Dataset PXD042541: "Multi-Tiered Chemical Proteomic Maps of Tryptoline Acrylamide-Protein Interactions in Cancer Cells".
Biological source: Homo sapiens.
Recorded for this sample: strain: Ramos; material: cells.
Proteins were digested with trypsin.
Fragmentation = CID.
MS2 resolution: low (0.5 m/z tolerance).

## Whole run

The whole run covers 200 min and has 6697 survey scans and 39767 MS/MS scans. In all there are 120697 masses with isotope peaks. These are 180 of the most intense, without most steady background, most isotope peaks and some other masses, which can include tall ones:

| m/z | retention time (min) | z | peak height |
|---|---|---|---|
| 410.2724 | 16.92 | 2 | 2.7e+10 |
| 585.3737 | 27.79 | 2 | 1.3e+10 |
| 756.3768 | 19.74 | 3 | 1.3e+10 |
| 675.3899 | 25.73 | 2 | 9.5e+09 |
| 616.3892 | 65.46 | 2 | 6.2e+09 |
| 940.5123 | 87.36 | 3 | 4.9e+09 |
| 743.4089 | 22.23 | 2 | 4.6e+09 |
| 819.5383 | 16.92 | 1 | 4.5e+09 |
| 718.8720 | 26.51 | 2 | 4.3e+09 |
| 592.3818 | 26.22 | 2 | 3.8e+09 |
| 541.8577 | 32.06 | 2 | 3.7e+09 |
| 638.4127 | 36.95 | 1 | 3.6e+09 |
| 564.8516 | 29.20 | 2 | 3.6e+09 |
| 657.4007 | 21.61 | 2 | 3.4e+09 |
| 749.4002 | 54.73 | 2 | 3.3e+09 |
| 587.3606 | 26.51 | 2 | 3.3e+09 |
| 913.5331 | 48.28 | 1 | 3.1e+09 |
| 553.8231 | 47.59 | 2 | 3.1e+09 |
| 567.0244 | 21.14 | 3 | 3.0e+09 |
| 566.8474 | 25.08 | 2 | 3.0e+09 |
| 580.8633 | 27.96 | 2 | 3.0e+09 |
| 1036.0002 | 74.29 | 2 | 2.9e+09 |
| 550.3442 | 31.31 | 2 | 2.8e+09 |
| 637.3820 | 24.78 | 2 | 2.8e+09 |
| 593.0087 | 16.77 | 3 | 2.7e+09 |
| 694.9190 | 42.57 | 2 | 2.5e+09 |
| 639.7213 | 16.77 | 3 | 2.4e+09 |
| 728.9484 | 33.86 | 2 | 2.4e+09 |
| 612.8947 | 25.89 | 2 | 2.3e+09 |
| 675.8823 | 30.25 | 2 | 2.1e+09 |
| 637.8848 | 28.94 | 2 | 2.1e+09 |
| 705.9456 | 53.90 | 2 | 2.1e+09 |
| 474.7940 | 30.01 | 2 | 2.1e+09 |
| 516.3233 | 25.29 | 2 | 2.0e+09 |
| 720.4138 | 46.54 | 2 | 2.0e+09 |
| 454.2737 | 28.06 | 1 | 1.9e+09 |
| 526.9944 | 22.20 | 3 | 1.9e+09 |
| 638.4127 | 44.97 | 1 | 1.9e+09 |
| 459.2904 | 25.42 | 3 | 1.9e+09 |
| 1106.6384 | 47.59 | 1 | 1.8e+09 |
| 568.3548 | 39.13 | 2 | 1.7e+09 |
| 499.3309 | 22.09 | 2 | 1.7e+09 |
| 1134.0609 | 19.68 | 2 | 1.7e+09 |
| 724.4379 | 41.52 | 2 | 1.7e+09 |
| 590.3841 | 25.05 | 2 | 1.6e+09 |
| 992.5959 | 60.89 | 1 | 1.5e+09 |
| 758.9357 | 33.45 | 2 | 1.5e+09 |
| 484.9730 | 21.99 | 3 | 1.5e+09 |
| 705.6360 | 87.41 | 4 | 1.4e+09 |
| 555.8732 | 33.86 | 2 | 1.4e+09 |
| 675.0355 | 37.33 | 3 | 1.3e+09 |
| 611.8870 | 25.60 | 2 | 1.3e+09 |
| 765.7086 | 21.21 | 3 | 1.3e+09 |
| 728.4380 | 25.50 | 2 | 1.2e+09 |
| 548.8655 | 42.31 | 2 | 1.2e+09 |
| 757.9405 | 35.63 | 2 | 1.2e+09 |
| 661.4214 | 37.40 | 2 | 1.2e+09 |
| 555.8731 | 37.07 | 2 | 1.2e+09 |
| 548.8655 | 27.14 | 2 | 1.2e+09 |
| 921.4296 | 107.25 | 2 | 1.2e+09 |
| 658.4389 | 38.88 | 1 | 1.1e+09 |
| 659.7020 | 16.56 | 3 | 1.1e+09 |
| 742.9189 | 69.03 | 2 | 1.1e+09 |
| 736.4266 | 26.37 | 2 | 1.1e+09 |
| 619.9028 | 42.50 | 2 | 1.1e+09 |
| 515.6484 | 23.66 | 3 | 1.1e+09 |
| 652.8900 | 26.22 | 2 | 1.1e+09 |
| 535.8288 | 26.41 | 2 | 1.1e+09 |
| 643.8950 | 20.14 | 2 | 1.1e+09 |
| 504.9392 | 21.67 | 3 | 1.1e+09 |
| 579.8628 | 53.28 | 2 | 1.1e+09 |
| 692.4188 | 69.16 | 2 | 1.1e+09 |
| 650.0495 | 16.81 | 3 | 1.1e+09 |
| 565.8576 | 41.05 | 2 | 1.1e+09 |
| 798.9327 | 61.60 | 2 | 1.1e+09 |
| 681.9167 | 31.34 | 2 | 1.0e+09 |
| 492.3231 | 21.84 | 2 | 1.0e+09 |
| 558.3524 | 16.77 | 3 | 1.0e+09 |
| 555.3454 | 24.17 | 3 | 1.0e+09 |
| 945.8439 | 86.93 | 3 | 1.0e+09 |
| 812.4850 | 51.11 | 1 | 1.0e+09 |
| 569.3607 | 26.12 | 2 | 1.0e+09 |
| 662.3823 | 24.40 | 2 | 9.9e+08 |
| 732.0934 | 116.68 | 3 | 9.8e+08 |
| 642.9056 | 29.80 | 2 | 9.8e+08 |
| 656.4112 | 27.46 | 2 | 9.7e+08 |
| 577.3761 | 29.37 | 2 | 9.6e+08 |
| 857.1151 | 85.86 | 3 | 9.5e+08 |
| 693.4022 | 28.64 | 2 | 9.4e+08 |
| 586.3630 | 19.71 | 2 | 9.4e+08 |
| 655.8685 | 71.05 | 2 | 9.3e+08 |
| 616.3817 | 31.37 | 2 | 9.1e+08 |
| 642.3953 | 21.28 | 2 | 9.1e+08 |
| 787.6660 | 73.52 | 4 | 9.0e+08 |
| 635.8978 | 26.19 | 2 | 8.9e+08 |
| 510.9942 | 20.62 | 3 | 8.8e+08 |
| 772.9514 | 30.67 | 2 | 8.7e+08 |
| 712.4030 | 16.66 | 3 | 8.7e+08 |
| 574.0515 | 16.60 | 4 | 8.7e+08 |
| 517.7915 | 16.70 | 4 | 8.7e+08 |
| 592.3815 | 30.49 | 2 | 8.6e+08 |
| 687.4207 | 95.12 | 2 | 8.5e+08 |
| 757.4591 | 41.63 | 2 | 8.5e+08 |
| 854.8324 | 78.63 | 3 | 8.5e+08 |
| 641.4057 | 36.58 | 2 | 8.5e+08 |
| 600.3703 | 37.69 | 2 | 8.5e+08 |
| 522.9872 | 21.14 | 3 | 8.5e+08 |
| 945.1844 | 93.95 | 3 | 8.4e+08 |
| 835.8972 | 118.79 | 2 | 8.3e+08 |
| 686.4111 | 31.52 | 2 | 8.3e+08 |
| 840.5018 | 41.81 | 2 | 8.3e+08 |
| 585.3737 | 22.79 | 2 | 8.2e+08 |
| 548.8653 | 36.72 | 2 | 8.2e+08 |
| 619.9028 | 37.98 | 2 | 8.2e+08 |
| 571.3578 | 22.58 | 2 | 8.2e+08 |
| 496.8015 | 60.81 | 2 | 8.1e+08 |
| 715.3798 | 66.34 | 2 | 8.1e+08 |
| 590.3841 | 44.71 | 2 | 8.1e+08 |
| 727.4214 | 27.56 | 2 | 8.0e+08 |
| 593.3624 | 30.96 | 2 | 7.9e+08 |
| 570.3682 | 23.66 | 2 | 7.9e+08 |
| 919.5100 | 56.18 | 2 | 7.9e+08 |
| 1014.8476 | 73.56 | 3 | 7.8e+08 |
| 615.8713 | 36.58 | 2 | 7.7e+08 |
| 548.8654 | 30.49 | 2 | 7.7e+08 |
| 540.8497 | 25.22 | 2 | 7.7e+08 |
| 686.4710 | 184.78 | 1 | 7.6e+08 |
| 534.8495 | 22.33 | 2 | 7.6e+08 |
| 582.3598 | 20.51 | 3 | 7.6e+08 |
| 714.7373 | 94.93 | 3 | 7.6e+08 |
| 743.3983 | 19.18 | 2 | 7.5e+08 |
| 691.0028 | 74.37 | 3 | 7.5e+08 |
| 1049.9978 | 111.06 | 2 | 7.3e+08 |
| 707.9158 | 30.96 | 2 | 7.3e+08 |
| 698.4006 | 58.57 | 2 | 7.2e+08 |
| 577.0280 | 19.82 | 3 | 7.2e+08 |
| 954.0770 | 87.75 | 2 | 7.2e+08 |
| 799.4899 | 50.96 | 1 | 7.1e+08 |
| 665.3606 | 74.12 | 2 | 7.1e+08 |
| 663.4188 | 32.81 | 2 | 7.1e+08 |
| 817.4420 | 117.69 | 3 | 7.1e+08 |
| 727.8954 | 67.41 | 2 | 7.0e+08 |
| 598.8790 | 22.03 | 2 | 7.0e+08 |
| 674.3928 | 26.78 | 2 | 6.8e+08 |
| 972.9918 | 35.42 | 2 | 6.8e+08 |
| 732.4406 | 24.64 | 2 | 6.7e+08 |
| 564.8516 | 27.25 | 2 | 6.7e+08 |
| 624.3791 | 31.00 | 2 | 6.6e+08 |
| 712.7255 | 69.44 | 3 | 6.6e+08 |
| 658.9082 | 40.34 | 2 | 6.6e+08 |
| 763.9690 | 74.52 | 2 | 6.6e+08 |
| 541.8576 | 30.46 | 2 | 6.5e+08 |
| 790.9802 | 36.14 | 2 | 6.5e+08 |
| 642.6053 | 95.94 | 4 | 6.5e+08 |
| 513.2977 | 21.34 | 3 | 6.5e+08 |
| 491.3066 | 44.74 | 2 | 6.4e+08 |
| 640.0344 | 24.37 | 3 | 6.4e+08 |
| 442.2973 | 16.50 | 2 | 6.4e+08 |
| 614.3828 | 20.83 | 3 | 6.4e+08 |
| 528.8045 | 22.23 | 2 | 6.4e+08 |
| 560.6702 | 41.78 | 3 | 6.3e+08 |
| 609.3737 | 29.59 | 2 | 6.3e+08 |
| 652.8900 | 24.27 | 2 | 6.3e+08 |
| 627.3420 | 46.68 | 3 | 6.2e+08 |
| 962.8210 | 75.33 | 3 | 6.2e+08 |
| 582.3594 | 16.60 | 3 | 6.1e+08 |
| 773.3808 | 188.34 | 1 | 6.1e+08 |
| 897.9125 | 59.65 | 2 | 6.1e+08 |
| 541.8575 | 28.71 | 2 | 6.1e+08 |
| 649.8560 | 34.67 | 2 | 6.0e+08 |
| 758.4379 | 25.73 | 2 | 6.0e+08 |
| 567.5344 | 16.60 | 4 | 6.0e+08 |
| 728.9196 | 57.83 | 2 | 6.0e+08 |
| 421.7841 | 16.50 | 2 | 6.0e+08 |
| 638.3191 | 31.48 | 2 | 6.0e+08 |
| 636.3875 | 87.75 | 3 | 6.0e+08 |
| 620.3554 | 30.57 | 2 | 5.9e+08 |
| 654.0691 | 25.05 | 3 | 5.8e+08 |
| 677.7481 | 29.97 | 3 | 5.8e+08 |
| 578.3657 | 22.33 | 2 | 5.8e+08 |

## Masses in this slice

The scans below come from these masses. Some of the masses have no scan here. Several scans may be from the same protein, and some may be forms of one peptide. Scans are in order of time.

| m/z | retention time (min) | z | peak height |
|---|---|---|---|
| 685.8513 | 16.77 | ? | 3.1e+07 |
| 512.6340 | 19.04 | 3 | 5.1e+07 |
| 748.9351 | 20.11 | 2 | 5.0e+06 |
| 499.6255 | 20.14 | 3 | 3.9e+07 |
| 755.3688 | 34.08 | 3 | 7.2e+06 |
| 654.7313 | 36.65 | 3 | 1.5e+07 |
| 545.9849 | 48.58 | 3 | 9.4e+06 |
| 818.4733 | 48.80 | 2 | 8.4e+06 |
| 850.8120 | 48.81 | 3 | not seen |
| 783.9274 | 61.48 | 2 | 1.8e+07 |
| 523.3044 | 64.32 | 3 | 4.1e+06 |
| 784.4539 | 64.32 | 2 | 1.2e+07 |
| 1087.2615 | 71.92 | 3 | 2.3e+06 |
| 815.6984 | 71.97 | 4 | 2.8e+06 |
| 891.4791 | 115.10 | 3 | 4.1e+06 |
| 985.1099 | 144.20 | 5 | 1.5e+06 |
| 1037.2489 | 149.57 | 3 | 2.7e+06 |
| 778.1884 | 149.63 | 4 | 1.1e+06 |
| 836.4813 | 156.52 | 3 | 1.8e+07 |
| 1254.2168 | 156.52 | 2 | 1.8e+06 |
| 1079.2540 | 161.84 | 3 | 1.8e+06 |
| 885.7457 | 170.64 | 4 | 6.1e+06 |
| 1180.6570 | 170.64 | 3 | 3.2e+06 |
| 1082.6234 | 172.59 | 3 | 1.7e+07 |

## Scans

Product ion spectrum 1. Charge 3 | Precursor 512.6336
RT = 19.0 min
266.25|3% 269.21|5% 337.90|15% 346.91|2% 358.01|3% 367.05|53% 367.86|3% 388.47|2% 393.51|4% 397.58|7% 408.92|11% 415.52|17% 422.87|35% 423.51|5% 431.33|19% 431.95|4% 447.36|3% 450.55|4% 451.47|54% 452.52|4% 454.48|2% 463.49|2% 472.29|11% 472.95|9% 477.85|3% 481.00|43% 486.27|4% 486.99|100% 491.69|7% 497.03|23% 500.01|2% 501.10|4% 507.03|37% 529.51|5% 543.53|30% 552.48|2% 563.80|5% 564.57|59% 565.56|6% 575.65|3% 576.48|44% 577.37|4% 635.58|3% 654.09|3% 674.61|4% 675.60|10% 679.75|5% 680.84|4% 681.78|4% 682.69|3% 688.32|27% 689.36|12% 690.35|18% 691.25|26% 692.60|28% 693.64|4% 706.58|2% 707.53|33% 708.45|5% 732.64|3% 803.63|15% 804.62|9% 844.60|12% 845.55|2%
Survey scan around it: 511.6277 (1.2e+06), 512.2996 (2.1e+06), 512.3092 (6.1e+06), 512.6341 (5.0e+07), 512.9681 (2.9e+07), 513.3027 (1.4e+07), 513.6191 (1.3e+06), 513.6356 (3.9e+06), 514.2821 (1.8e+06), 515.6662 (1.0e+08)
Candidate peptides:
* [+304.2071]-AAEMHQLK[+304.2071], 0.99
From: Solute carrier organic anion transporter family member 4A1 (SLCO4A1, Q96BD0)
Fragment assignments: 415.52 -> y4 2+, 422.87 -> b5 2+, 447.36 -> b2, 451.47 -> y1, 452.52 -> y1 M+1, 481.00 -> y5 2+, 486.99 -> b6 2+, 507.03 -> prec-H2O 3+, 543.53 -> b7 2+, 564.57 -> y2, 565.56 -> y2 M+1, 576.48 -> b3, 577.37 -> b3 M+1, 674.61 -> y3-H2O, 675.60 -> y3-NH3, 692.60 -> y3, 693.64 -> y3 M+1, 707.53 -> b4, 708.45 -> b4 M+1, 844.60 -> b5, 845.55 -> b5 M+1

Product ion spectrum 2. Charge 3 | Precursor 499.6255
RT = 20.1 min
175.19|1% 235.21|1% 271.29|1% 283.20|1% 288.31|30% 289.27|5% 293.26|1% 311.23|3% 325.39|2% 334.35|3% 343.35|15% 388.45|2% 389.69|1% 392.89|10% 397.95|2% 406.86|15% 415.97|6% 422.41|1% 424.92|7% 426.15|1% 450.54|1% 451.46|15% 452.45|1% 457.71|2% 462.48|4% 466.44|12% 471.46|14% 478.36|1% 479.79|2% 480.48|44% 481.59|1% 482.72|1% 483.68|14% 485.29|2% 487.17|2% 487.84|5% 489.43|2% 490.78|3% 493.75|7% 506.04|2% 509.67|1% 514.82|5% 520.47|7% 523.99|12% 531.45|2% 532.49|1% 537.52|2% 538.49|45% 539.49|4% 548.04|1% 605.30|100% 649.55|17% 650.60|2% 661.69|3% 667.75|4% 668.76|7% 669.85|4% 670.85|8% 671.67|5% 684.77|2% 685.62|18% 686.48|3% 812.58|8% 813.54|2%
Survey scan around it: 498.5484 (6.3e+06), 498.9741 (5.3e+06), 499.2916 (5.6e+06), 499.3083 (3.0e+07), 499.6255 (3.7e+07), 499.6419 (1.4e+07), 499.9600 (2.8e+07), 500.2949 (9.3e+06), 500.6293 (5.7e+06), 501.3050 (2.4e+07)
Candidate peptides:
* SK[+304.2071]EYFSK[+304.2071], 0.95
From: Peroxiredoxin-1 (PRDX1, Q06830) (or a close relative)
Fragment assignments: 325.39 -> b3 2+, 343.35 -> y3 2+, 406.86 -> b4 2+, 424.92 -> y4 2+, 451.46 -> y1, 452.45 -> y1 M+1, 471.46 -> b5-H2O 2+, 480.48 -> b5 2+, 489.43 -> y5 2+, 523.99 -> b6 2+, 538.49 -> y2, 539.49 -> y2 M+1, 649.55 -> b3, 650.60 -> b3 M+1, 685.62 -> y3, 686.48 -> y3 M+1, 812.58 -> b4, 813.54 -> b4 M+1

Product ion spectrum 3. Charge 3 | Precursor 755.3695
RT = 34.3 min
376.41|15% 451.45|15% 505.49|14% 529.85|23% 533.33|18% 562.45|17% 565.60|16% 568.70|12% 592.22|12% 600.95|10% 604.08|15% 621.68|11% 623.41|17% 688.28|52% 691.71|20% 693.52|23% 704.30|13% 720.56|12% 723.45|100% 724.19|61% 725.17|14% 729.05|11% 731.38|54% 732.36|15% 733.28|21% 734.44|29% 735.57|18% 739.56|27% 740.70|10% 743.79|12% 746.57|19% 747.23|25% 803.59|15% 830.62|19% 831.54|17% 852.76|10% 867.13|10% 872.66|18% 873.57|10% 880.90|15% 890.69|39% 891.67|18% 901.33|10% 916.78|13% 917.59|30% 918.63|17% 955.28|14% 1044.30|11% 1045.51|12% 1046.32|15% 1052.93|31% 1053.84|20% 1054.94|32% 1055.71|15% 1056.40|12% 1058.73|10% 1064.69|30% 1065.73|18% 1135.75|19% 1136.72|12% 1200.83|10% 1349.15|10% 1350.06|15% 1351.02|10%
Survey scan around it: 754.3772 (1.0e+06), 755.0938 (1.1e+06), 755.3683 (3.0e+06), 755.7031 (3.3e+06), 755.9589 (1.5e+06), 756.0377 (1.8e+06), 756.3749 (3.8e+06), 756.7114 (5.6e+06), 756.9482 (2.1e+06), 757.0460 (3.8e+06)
Candidate peptides:
* [+304.2071]-AEGPSGSPAAAFSHC[+57.0215]VC[+57.0215]VR, 0.99
From: BLOC-2 complex member HPS6 (HPS6, Q86YV9)
Fragment assignments: 376.41 -> b1, 505.49 -> b2, 562.45 -> b3, 565.60 -> b10 2+, 568.70 -> y9 2+ or y16 3+, 600.95 -> b11 2+, 604.08 -> y10 2+, 688.28 -> y12 2+, 693.52 -> y5, 731.38 -> y13 2+, 746.57 -> b5, 803.59 -> b6 or y15 2+, 830.62 -> y6, 872.66 -> b7-H2O, 873.57 -> b7-H2O M+1, 880.90 -> y17 2+, 890.69 -> b7, 891.67 -> b7 M+1, 917.59 -> y7, 918.63 -> y7 M+1, 1058.73 -> b9, 1064.69 -> y8, 1065.73 -> y8 M+1, 1135.75 -> y9, 1136.72 -> y9 M+1, 1200.83 -> b11

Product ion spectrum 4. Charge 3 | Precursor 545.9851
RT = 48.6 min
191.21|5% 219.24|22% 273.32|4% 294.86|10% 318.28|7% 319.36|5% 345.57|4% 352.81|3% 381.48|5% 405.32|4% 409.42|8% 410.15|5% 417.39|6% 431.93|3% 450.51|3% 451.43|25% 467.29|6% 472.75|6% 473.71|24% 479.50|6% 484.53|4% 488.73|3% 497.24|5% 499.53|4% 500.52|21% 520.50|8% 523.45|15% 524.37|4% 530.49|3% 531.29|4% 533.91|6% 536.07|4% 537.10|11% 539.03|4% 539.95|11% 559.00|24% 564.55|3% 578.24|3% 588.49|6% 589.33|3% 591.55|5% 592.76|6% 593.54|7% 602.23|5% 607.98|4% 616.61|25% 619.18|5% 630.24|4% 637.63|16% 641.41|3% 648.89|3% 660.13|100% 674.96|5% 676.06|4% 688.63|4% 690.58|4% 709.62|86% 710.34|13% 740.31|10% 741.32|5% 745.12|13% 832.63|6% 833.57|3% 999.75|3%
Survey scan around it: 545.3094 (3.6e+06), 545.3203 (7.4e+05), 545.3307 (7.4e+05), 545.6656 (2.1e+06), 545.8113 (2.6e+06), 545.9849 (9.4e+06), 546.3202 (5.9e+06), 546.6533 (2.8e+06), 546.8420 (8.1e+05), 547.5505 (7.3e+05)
Candidate peptides:
* [+304.2071]-SQAPPDVWK[+304.2071], 0.90
From: BLOC-2 complex member HPS6 (HPS6, Q86YV9)
Fragment assignments: 451.43 -> y1, 500.52 -> b7 2+, 520.50 -> b2, 523.45 -> y6 2+, 559.00 -> y7 2+, 591.55 -> b3, 637.63 -> y2, 688.63 -> b4, 999.75 -> b7

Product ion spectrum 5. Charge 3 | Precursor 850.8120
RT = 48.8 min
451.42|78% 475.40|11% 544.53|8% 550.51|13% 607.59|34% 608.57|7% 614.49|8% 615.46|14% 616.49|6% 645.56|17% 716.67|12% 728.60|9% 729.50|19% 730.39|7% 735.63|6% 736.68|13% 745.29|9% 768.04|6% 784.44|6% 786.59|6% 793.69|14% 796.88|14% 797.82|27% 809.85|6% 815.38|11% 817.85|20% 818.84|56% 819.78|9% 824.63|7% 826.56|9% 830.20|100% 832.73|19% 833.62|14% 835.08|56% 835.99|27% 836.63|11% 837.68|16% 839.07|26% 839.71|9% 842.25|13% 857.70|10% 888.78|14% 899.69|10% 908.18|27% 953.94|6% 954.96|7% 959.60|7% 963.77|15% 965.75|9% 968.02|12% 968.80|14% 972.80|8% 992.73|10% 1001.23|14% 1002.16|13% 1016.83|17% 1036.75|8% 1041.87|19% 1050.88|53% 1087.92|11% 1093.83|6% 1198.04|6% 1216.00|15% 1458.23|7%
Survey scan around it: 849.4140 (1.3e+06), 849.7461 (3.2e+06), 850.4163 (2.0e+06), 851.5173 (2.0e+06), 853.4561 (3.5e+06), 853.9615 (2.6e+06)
Candidate peptides:
* [+304.2071]-NLIATAQAQNQQQTEGVK[+304.2071], 0.99
From: STAGA complex 65 subunit gamma (SUPT7L, O94864)
Fragment assignments: 451.42 -> y1, 544.53 -> b8 2+, 550.51 -> y2, 607.59 -> y3, 645.56 -> b3, 716.67 -> b4, 729.50 -> b11 2+, 736.68 -> y4, 768.04 -> y11 2+, 793.69 -> b12 2+, 817.85 -> b5, 837.68 -> y5, 857.70 -> b13 2+, 888.78 -> b6, 908.18 -> b14 2+, 953.94 -> y15 2+, 963.77 -> b15-H2O 2+, 965.75 -> y6, 972.80 -> b15 2+, 1001.23 -> b16 2+ or y16-H2O 2+, 1016.83 -> b7, 1041.87 -> b17-H2O 2+, 1050.88 -> b17 2+, 1087.92 -> b8, 1093.83 -> y7, 1216.00 -> b9, 1458.23 -> b11

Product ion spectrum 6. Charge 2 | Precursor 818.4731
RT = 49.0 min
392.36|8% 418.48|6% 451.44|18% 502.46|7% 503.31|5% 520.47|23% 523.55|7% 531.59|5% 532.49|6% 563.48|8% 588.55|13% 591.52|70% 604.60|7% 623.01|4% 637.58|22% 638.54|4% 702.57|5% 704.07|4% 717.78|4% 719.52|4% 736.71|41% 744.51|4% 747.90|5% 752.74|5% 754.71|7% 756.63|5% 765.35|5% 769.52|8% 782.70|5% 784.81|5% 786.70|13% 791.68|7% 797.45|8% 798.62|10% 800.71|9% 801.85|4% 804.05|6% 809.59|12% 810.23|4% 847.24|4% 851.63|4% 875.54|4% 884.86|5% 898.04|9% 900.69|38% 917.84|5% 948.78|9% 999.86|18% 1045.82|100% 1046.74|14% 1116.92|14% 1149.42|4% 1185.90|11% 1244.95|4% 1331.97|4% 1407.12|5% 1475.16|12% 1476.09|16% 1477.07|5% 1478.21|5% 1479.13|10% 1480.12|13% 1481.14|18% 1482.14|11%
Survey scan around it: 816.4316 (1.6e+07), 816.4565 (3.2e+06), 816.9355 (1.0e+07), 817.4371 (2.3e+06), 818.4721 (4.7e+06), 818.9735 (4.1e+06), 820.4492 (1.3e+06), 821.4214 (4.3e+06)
Same neutral mass as scan 4, in a different charge state and at about the same time. Recurring here: that scan's b2, b3, b7, y1, y2 and y6 2+.
Candidate peptides:
* [+304.2071]-SQAPPDVWK[+304.2071], 0.99
From: BLOC-2 complex member HPS6 (HPS6, Q86YV9)
Fragment assignments: 392.36 -> b1, 451.44 -> y1, 502.46 -> b2-H2O, 520.47 -> b2, 523.55 -> y6 2+, 563.48 -> a3, 591.52 -> b3, 623.01 -> y8 2+, 637.58 -> y2, 638.54 -> y2 M+1, 736.71 -> y3, 809.59 -> prec-H2O 2+, 851.63 -> y4, 900.69 -> b6, 948.78 -> y5, 999.86 -> b7, 1045.82 -> y6, 1046.74 -> y6 M+1, 1116.92 -> y7, 1185.90 -> b8, 1244.95 -> y8

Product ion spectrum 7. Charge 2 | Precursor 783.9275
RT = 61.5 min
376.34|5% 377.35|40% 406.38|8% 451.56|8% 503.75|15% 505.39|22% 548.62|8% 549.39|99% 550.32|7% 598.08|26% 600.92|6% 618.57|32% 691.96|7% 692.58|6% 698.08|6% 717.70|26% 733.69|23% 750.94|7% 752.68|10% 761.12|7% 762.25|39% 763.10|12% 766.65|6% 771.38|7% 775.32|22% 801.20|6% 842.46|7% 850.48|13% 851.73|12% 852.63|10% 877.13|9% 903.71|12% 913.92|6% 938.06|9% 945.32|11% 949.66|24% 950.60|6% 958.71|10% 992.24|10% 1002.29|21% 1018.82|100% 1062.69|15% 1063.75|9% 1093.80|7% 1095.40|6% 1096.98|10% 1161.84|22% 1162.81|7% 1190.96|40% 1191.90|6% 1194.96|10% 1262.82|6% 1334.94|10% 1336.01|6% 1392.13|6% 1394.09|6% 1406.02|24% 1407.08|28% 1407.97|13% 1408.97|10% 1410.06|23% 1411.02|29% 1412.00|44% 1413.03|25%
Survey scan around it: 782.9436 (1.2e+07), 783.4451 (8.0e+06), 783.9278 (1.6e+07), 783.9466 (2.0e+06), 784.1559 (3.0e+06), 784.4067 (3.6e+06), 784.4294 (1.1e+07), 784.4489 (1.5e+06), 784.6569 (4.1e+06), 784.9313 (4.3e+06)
Candidate peptides:
* [+304.2071]-TVIVWDGDTTR, 0.99
From: WD repeat-containing protein 41 (WDR41, Q9HAD4)
Fragment assignments: 377.35 -> y3, 406.38 -> b1, 505.39 -> b2, 549.39 -> y5, 550.32 -> y5 M+1, 618.57 -> b3, 717.70 -> b4, 775.32 -> prec-H2O 2+, 850.48 -> y7, 903.71 -> b5, 949.66 -> y8, 950.60 -> y8 M+1, 1018.82 -> b6, 1062.69 -> y9, 1063.75 -> y9 M+1, 1161.84 -> y10, 1190.96 -> b8, 1191.90 -> b8 M+1

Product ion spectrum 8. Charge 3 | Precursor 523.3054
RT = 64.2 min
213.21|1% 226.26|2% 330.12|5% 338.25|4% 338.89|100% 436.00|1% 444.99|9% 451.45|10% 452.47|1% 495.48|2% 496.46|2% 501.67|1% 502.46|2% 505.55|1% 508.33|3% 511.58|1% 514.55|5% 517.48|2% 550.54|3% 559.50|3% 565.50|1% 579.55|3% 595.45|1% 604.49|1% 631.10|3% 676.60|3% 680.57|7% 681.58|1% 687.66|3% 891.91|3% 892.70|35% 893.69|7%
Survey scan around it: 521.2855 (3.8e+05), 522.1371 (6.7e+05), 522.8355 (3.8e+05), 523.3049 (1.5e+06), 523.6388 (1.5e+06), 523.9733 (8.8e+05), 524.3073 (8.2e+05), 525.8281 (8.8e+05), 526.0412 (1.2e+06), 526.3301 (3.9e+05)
Candidate peptides:
* [+304.2071]-LFDPDPQK[+304.2071], 0.99
From: Armadillo repeat-containing protein 8 (ARMC8, Q8IUR7)
Fragment assignments: 338.89 -> y3 2+, 444.99 -> y5 2+, 451.45 -> y1, 452.47 -> y1 M+1, 495.48 -> b6 2+, 502.46 -> y6 2+, 550.54 -> b7-H2O 2+, 559.50 -> b7 2+, 565.50 -> b2, 579.55 -> y2, 676.60 -> y3, 680.57 -> b3, 681.58 -> b3 M+1, 892.70 -> b5, 893.69 -> b5 M+1

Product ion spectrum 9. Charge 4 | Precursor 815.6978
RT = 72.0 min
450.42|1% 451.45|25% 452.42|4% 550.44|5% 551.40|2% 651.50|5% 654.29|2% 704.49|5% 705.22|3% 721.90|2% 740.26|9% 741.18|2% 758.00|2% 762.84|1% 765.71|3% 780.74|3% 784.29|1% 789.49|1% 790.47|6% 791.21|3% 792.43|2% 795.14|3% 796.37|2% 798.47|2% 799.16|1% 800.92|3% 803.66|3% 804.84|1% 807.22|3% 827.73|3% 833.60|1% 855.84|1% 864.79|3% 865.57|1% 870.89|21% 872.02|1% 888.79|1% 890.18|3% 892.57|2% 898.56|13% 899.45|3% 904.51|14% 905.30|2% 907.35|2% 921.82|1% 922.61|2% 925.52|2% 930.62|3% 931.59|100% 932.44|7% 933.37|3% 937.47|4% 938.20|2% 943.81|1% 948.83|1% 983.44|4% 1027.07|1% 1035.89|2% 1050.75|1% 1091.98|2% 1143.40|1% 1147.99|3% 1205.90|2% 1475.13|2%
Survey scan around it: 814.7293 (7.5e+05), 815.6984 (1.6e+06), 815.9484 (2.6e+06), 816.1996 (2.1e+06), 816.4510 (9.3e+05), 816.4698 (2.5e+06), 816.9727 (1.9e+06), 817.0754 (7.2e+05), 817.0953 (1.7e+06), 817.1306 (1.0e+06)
Candidate peptides:
* [+304.2071]-DK[+304.2071]GGINLTATC[+57.0215]PQSELDAETVK[+304.2071], 0.99
From: Developmentally-regulated GTP-binding protein 1 (DRG1, Q9Y295)
Fragment assignments: 451.45 -> y1, 452.42 -> y1 M+1, 550.44 -> y2, 551.40 -> y2 M+1, 651.50 -> y3, 704.49 -> b8 2+, 740.26 -> b9 2+, 780.74 -> y4, 790.47 -> b10 2+, 870.89 -> b11 2+, 983.44 -> b13 2+

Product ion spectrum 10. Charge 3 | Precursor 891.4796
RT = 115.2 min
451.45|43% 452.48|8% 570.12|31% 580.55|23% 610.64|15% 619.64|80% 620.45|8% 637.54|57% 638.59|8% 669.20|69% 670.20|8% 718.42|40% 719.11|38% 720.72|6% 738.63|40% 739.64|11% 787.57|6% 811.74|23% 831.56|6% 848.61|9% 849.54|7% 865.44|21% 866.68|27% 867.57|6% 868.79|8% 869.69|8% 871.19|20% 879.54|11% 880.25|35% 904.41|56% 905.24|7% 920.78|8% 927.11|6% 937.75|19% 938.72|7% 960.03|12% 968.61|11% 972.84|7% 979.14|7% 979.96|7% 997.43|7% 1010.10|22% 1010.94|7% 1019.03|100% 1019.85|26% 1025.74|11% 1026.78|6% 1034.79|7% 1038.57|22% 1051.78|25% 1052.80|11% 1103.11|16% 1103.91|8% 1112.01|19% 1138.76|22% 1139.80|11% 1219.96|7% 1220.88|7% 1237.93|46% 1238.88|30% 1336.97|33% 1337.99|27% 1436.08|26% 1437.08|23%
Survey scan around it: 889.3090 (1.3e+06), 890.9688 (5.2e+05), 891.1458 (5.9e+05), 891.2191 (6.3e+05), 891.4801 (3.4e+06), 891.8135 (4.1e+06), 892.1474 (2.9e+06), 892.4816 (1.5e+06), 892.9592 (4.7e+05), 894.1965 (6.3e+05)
Candidate peptides:
* [+304.2071]-FASAGDDGIVVVWNAQTGEK[+304.2071], 0.99
From: WD repeat-containing protein 41 (WDR41, Q9HAD4)
Fragment assignments: 451.45 -> y1, 570.12 -> b9 2+, 580.55 -> y2, 610.64 -> b3 or b10-H2O 2+, 619.64 -> b10 2+ or y8 2+, 637.54 -> y3, 638.59 -> y3 M+1, 669.20 -> b11 2+, 718.42 -> y10 2+ or b12 2+, 738.63 -> y4 or b5, 811.74 -> b13 2+, 848.61 -> y5-H2O, 866.68 -> y5, 867.57 -> y5 M+1, 868.79 -> b14 2+, 904.41 -> b15 2+, 920.78 -> y6-NH3, 937.75 -> y6, 938.72 -> y6 M+1, 1025.74 -> b8, 1026.78 -> b8 M+1, 1034.79 -> y7-NH3, 1051.78 -> y7, 1052.80 -> y7 M+1, 1112.01 -> b19 2+, 1138.76 -> b9, 1139.80 -> b9 M+1, 1237.93 -> y8 or b10, 1336.97 -> y9 or b11, 1436.08 -> y10 or b12

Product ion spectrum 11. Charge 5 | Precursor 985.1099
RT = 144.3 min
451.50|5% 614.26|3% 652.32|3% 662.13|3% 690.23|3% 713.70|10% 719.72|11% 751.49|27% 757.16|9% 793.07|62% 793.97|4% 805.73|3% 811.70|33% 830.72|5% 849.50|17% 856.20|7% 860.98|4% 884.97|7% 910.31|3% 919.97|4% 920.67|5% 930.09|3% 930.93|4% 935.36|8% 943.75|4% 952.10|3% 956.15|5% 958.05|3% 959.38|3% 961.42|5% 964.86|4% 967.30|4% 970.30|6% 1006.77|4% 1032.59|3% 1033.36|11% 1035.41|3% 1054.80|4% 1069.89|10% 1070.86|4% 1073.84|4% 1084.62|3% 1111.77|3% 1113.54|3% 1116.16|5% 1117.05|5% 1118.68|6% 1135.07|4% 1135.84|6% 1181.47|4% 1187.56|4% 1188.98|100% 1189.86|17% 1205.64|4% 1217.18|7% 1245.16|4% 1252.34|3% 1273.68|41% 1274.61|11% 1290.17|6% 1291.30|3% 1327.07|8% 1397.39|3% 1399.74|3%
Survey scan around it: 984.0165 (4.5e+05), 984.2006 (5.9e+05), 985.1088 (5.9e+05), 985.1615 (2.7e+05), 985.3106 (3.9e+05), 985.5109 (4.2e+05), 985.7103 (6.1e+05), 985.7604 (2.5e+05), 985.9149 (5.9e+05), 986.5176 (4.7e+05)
Candidate peptides: not identified

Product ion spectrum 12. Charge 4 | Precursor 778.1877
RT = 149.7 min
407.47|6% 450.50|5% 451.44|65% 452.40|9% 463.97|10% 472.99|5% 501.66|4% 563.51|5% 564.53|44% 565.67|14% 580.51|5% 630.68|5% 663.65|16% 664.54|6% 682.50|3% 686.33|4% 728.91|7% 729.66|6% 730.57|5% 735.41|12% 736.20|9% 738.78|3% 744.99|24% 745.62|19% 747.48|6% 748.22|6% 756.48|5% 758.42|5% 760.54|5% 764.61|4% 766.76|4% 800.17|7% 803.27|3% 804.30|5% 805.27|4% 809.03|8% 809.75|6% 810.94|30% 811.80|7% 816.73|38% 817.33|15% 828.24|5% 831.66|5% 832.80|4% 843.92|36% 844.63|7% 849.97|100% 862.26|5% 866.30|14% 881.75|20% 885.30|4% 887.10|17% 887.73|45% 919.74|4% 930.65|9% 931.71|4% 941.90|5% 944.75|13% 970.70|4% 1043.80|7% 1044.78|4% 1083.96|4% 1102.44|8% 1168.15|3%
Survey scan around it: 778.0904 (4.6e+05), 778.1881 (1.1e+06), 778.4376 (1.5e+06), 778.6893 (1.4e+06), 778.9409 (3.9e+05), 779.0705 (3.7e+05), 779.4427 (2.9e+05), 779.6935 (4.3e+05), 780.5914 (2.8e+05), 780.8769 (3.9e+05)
Candidate peptides:
* [+304.2071]-SPLQTIGEEQTQNPYTELLVLK[+304.2071], 0.90
From: WD repeat-containing protein 41 (WDR41, Q9HAD4)
Fragment assignments: 451.44 -> y1, 452.40 -> y1 M+1, 564.53 -> y2, 565.67 -> y2 M+1, 663.65 -> y3, 664.54 -> y3 M+1, 744.99 -> b11 2+, 809.03 -> b12 2+, 831.66 -> b5, 862.26 -> y12 2+, 866.30 -> b13 2+, 944.75 -> b6, 1102.44 -> b17-H2O 2+

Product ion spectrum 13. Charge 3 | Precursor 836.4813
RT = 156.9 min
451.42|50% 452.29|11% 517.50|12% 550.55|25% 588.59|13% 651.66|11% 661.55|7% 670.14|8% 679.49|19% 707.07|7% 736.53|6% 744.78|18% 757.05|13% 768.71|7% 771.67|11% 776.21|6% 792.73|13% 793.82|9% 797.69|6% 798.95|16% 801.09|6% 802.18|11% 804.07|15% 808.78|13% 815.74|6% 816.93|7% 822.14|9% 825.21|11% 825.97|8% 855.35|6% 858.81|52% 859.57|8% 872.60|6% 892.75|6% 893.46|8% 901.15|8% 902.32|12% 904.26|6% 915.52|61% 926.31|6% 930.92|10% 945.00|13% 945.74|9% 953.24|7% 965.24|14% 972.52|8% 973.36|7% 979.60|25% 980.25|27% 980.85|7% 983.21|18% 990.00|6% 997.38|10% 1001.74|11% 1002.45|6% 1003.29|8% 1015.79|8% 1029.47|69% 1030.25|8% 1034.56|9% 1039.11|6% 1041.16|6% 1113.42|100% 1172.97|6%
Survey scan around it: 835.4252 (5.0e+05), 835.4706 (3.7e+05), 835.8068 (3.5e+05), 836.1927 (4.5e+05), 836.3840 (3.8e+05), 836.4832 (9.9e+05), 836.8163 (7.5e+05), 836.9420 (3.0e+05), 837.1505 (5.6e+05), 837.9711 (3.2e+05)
Candidate peptides:
* [+304.2071]-LVAPTEGSLEWDILEVK[+304.2071], 0.99
From: WD repeat-containing protein 41 (WDR41, Q9HAD4)
Fragment assignments: 451.42 -> y1, 452.29 -> y1 M+1, 517.50 -> b2, 550.55 -> y2, 588.59 -> b3, 651.66 -> b10 2+, 661.55 -> y3-H2O, 679.49 -> y3, 744.78 -> b11 2+, 792.73 -> y4, 802.18 -> b12 2+, 858.81 -> b13 2+, 972.52 -> b7, 979.60 -> b15 2+, 1029.47 -> b16 2+, 1172.97 -> b9

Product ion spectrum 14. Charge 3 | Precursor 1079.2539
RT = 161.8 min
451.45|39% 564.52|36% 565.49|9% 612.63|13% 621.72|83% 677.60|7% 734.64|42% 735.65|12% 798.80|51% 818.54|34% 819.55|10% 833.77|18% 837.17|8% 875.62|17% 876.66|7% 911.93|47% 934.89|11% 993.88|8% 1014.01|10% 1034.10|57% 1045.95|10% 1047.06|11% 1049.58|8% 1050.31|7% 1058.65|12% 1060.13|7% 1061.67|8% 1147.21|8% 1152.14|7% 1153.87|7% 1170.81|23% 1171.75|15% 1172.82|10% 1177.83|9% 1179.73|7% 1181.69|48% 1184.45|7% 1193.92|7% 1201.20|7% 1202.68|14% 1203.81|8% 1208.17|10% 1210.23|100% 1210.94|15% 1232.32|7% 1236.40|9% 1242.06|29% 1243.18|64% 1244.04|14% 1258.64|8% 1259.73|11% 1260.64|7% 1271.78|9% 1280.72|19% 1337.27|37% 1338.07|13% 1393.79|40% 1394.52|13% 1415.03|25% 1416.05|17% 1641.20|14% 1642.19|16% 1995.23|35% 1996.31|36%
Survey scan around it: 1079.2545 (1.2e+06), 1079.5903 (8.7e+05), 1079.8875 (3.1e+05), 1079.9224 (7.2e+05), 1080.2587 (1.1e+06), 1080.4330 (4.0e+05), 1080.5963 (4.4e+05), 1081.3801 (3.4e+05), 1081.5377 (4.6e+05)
Candidate peptides:
* TYLPDEVGPPTPFPEPGAEPPLTVGLLK[+304.2071], 0.90
From: BLOC-2 complex member HPS6 (HPS6, Q86YV9)
Fragment assignments: 451.45 -> y1, 564.52 -> y2, 565.49 -> y2 M+1, 621.72 -> y9 2+, 677.60 -> y3, 734.64 -> y4, 735.65 -> y4 M+1, 798.80 -> y13 2+, 818.54 -> b7, 819.55 -> b7 M+1, 833.77 -> y5, 875.62 -> b8, 876.66 -> b8 M+1, 911.93 -> y15 2+, 934.89 -> y6, 1170.81 -> b11, 1171.75 -> b11 M+1, 1242.06 -> y9, 1415.03 -> b13, 1416.05 -> b13 M+1, 1641.20 -> b15, 1642.19 -> b15 M+1, 1995.23 -> b19, 1996.31 -> b19 M+1

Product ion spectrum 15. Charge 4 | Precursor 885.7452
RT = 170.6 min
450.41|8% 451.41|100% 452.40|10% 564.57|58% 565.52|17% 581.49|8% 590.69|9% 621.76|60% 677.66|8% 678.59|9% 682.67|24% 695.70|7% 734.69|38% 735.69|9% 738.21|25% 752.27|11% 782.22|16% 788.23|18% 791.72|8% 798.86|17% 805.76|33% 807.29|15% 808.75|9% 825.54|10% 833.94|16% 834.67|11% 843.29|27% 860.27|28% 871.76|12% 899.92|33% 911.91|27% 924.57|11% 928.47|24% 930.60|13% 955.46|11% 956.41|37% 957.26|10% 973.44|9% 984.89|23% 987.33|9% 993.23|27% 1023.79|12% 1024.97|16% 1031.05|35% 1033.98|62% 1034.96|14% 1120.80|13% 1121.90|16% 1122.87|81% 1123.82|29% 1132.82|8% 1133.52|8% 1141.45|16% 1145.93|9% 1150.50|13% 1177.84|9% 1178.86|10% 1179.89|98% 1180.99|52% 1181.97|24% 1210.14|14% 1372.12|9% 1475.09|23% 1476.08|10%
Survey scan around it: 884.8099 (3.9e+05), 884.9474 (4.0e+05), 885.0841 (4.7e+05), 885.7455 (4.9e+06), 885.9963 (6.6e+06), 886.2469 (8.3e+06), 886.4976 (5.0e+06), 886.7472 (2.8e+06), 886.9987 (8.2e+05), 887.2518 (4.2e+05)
Against scan 14, the neutral mass is about 304.21 Da heavier. The peaks in common include scan 14's y1, y2, y3, y4, y5, y9 2+, y13 2+ and y15 2+. Shifted by that mass: that scan's b7 to 1122.87, b8 to 1179.89, b11 to 1475.09.
Candidate peptides:
* [+304.2071]-TYLPDEVGPPTPFPEPGAEPPLTVGLLK[+304.2071], 0.99
From: BLOC-2 complex member HPS6 (HPS6, Q86YV9)
Fragment assignments: 451.41 -> y1, 452.40 -> y1 M+1, 564.57 -> y2, 565.52 -> y2 M+1, 621.76 -> y9 2+, 677.66 -> y3, 682.67 -> b3, 734.69 -> y4, 735.69 -> y4 M+1, 798.86 -> y13 2+, 833.94 -> y5, 899.92 -> b14-H2O 2+, 911.91 -> y15 2+, 973.44 -> b15 2+, 1023.79 -> b6, 1024.97 -> y17-H2O 2+, 1033.98 -> y17 2+, 1122.87 -> b7, 1123.82 -> b7 M+1, 1132.82 -> y19 2+, 1141.45 -> b19-H2O 2+, 1150.50 -> b19 2+, 1179.89 -> b8, 1180.99 -> b8 M+1, 1210.14 -> y21 2+, 1475.09 -> b11, 1476.08 -> b11 M+1

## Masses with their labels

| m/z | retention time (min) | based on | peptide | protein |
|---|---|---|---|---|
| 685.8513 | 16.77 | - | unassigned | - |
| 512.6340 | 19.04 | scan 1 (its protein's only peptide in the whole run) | [+304.2071]-AAEMHQLK[+304.2071] | SLCO4A1 (rests on one peptide) |
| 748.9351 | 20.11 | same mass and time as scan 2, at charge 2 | SK[+304.2071]EYFSK[+304.2071] | PRDX1 (or a close relative) |
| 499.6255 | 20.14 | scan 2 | SK[+304.2071]EYFSK[+304.2071] | PRDX1 (or a close relative) |
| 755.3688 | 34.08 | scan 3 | [+304.2071]-AEGPSGSPAAAFSHC[+57.0215]VC[+57.0215]VR | HPS6 |
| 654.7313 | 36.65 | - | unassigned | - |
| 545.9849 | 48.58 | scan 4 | [+304.2071]-SQAPPDVWK[+304.2071] | HPS6 |
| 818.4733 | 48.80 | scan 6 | [+304.2071]-SQAPPDVWK[+304.2071] | HPS6 |
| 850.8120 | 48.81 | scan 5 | [+304.2071]-NLIATAQAQNQQQTEGVK[+304.2071] | SUPT7L |
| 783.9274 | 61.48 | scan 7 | [+304.2071]-TVIVWDGDTTR | WDR41 |
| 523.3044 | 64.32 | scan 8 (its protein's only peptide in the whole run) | [+304.2071]-LFDPDPQK[+304.2071] | ARMC8 (rests on one peptide) |
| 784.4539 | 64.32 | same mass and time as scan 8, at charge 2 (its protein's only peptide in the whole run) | [+304.2071]-LFDPDPQK[+304.2071] | ARMC8 (rests on one peptide) |
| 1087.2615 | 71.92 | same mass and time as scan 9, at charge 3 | [+304.2071]-DK[+304.2071]GGINLTATC[+57.0215]PQSELDAETVK[+304.2071] | DRG1 |
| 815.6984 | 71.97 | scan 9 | [+304.2071]-DK[+304.2071]GGINLTATC[+57.0215]PQSELDAETVK[+304.2071] | DRG1 |
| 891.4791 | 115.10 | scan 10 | [+304.2071]-FASAGDDGIVVVWNAQTGEK[+304.2071] | WDR41 |
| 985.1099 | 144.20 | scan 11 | unassigned | - |
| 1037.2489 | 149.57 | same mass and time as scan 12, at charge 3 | [+304.2071]-SPLQTIGEEQTQNPYTELLVLK[+304.2071] | WDR41 |
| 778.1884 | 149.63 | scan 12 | [+304.2071]-SPLQTIGEEQTQNPYTELLVLK[+304.2071] | WDR41 |
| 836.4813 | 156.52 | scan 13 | [+304.2071]-LVAPTEGSLEWDILEVK[+304.2071] | WDR41 |
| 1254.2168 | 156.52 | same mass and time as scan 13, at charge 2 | [+304.2071]-LVAPTEGSLEWDILEVK[+304.2071] | WDR41 |
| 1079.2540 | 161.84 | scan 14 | TYLPDEVGPPTPFPEPGAEPPLTVGLLK[+304.2071] | HPS6 |
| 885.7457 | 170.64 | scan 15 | [+304.2071]-TYLPDEVGPPTPFPEPGAEPPLTVGLLK[+304.2071] | HPS6 |
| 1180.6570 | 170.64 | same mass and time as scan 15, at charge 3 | [+304.2071]-TYLPDEVGPPTPFPEPGAEPPLTVGLLK[+304.2071] | HPS6 |
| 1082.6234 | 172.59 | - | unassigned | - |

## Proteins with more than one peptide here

- Scans 3, 4, 6, 14 and 15: 3 peptides of BLOC-2 complex member HPS6 (HPS6, Q86YV9). These scans cover residues 148-166, 537-545 and 710-737 of its 775 residues.
- Scans 7, 10, 12 and 13: 4 peptides of WD repeat-containing protein 41 (WDR41, Q9HAD4). These scans cover residues 19-40, 57-76, 114-124 and 200-216 of its 459 residues.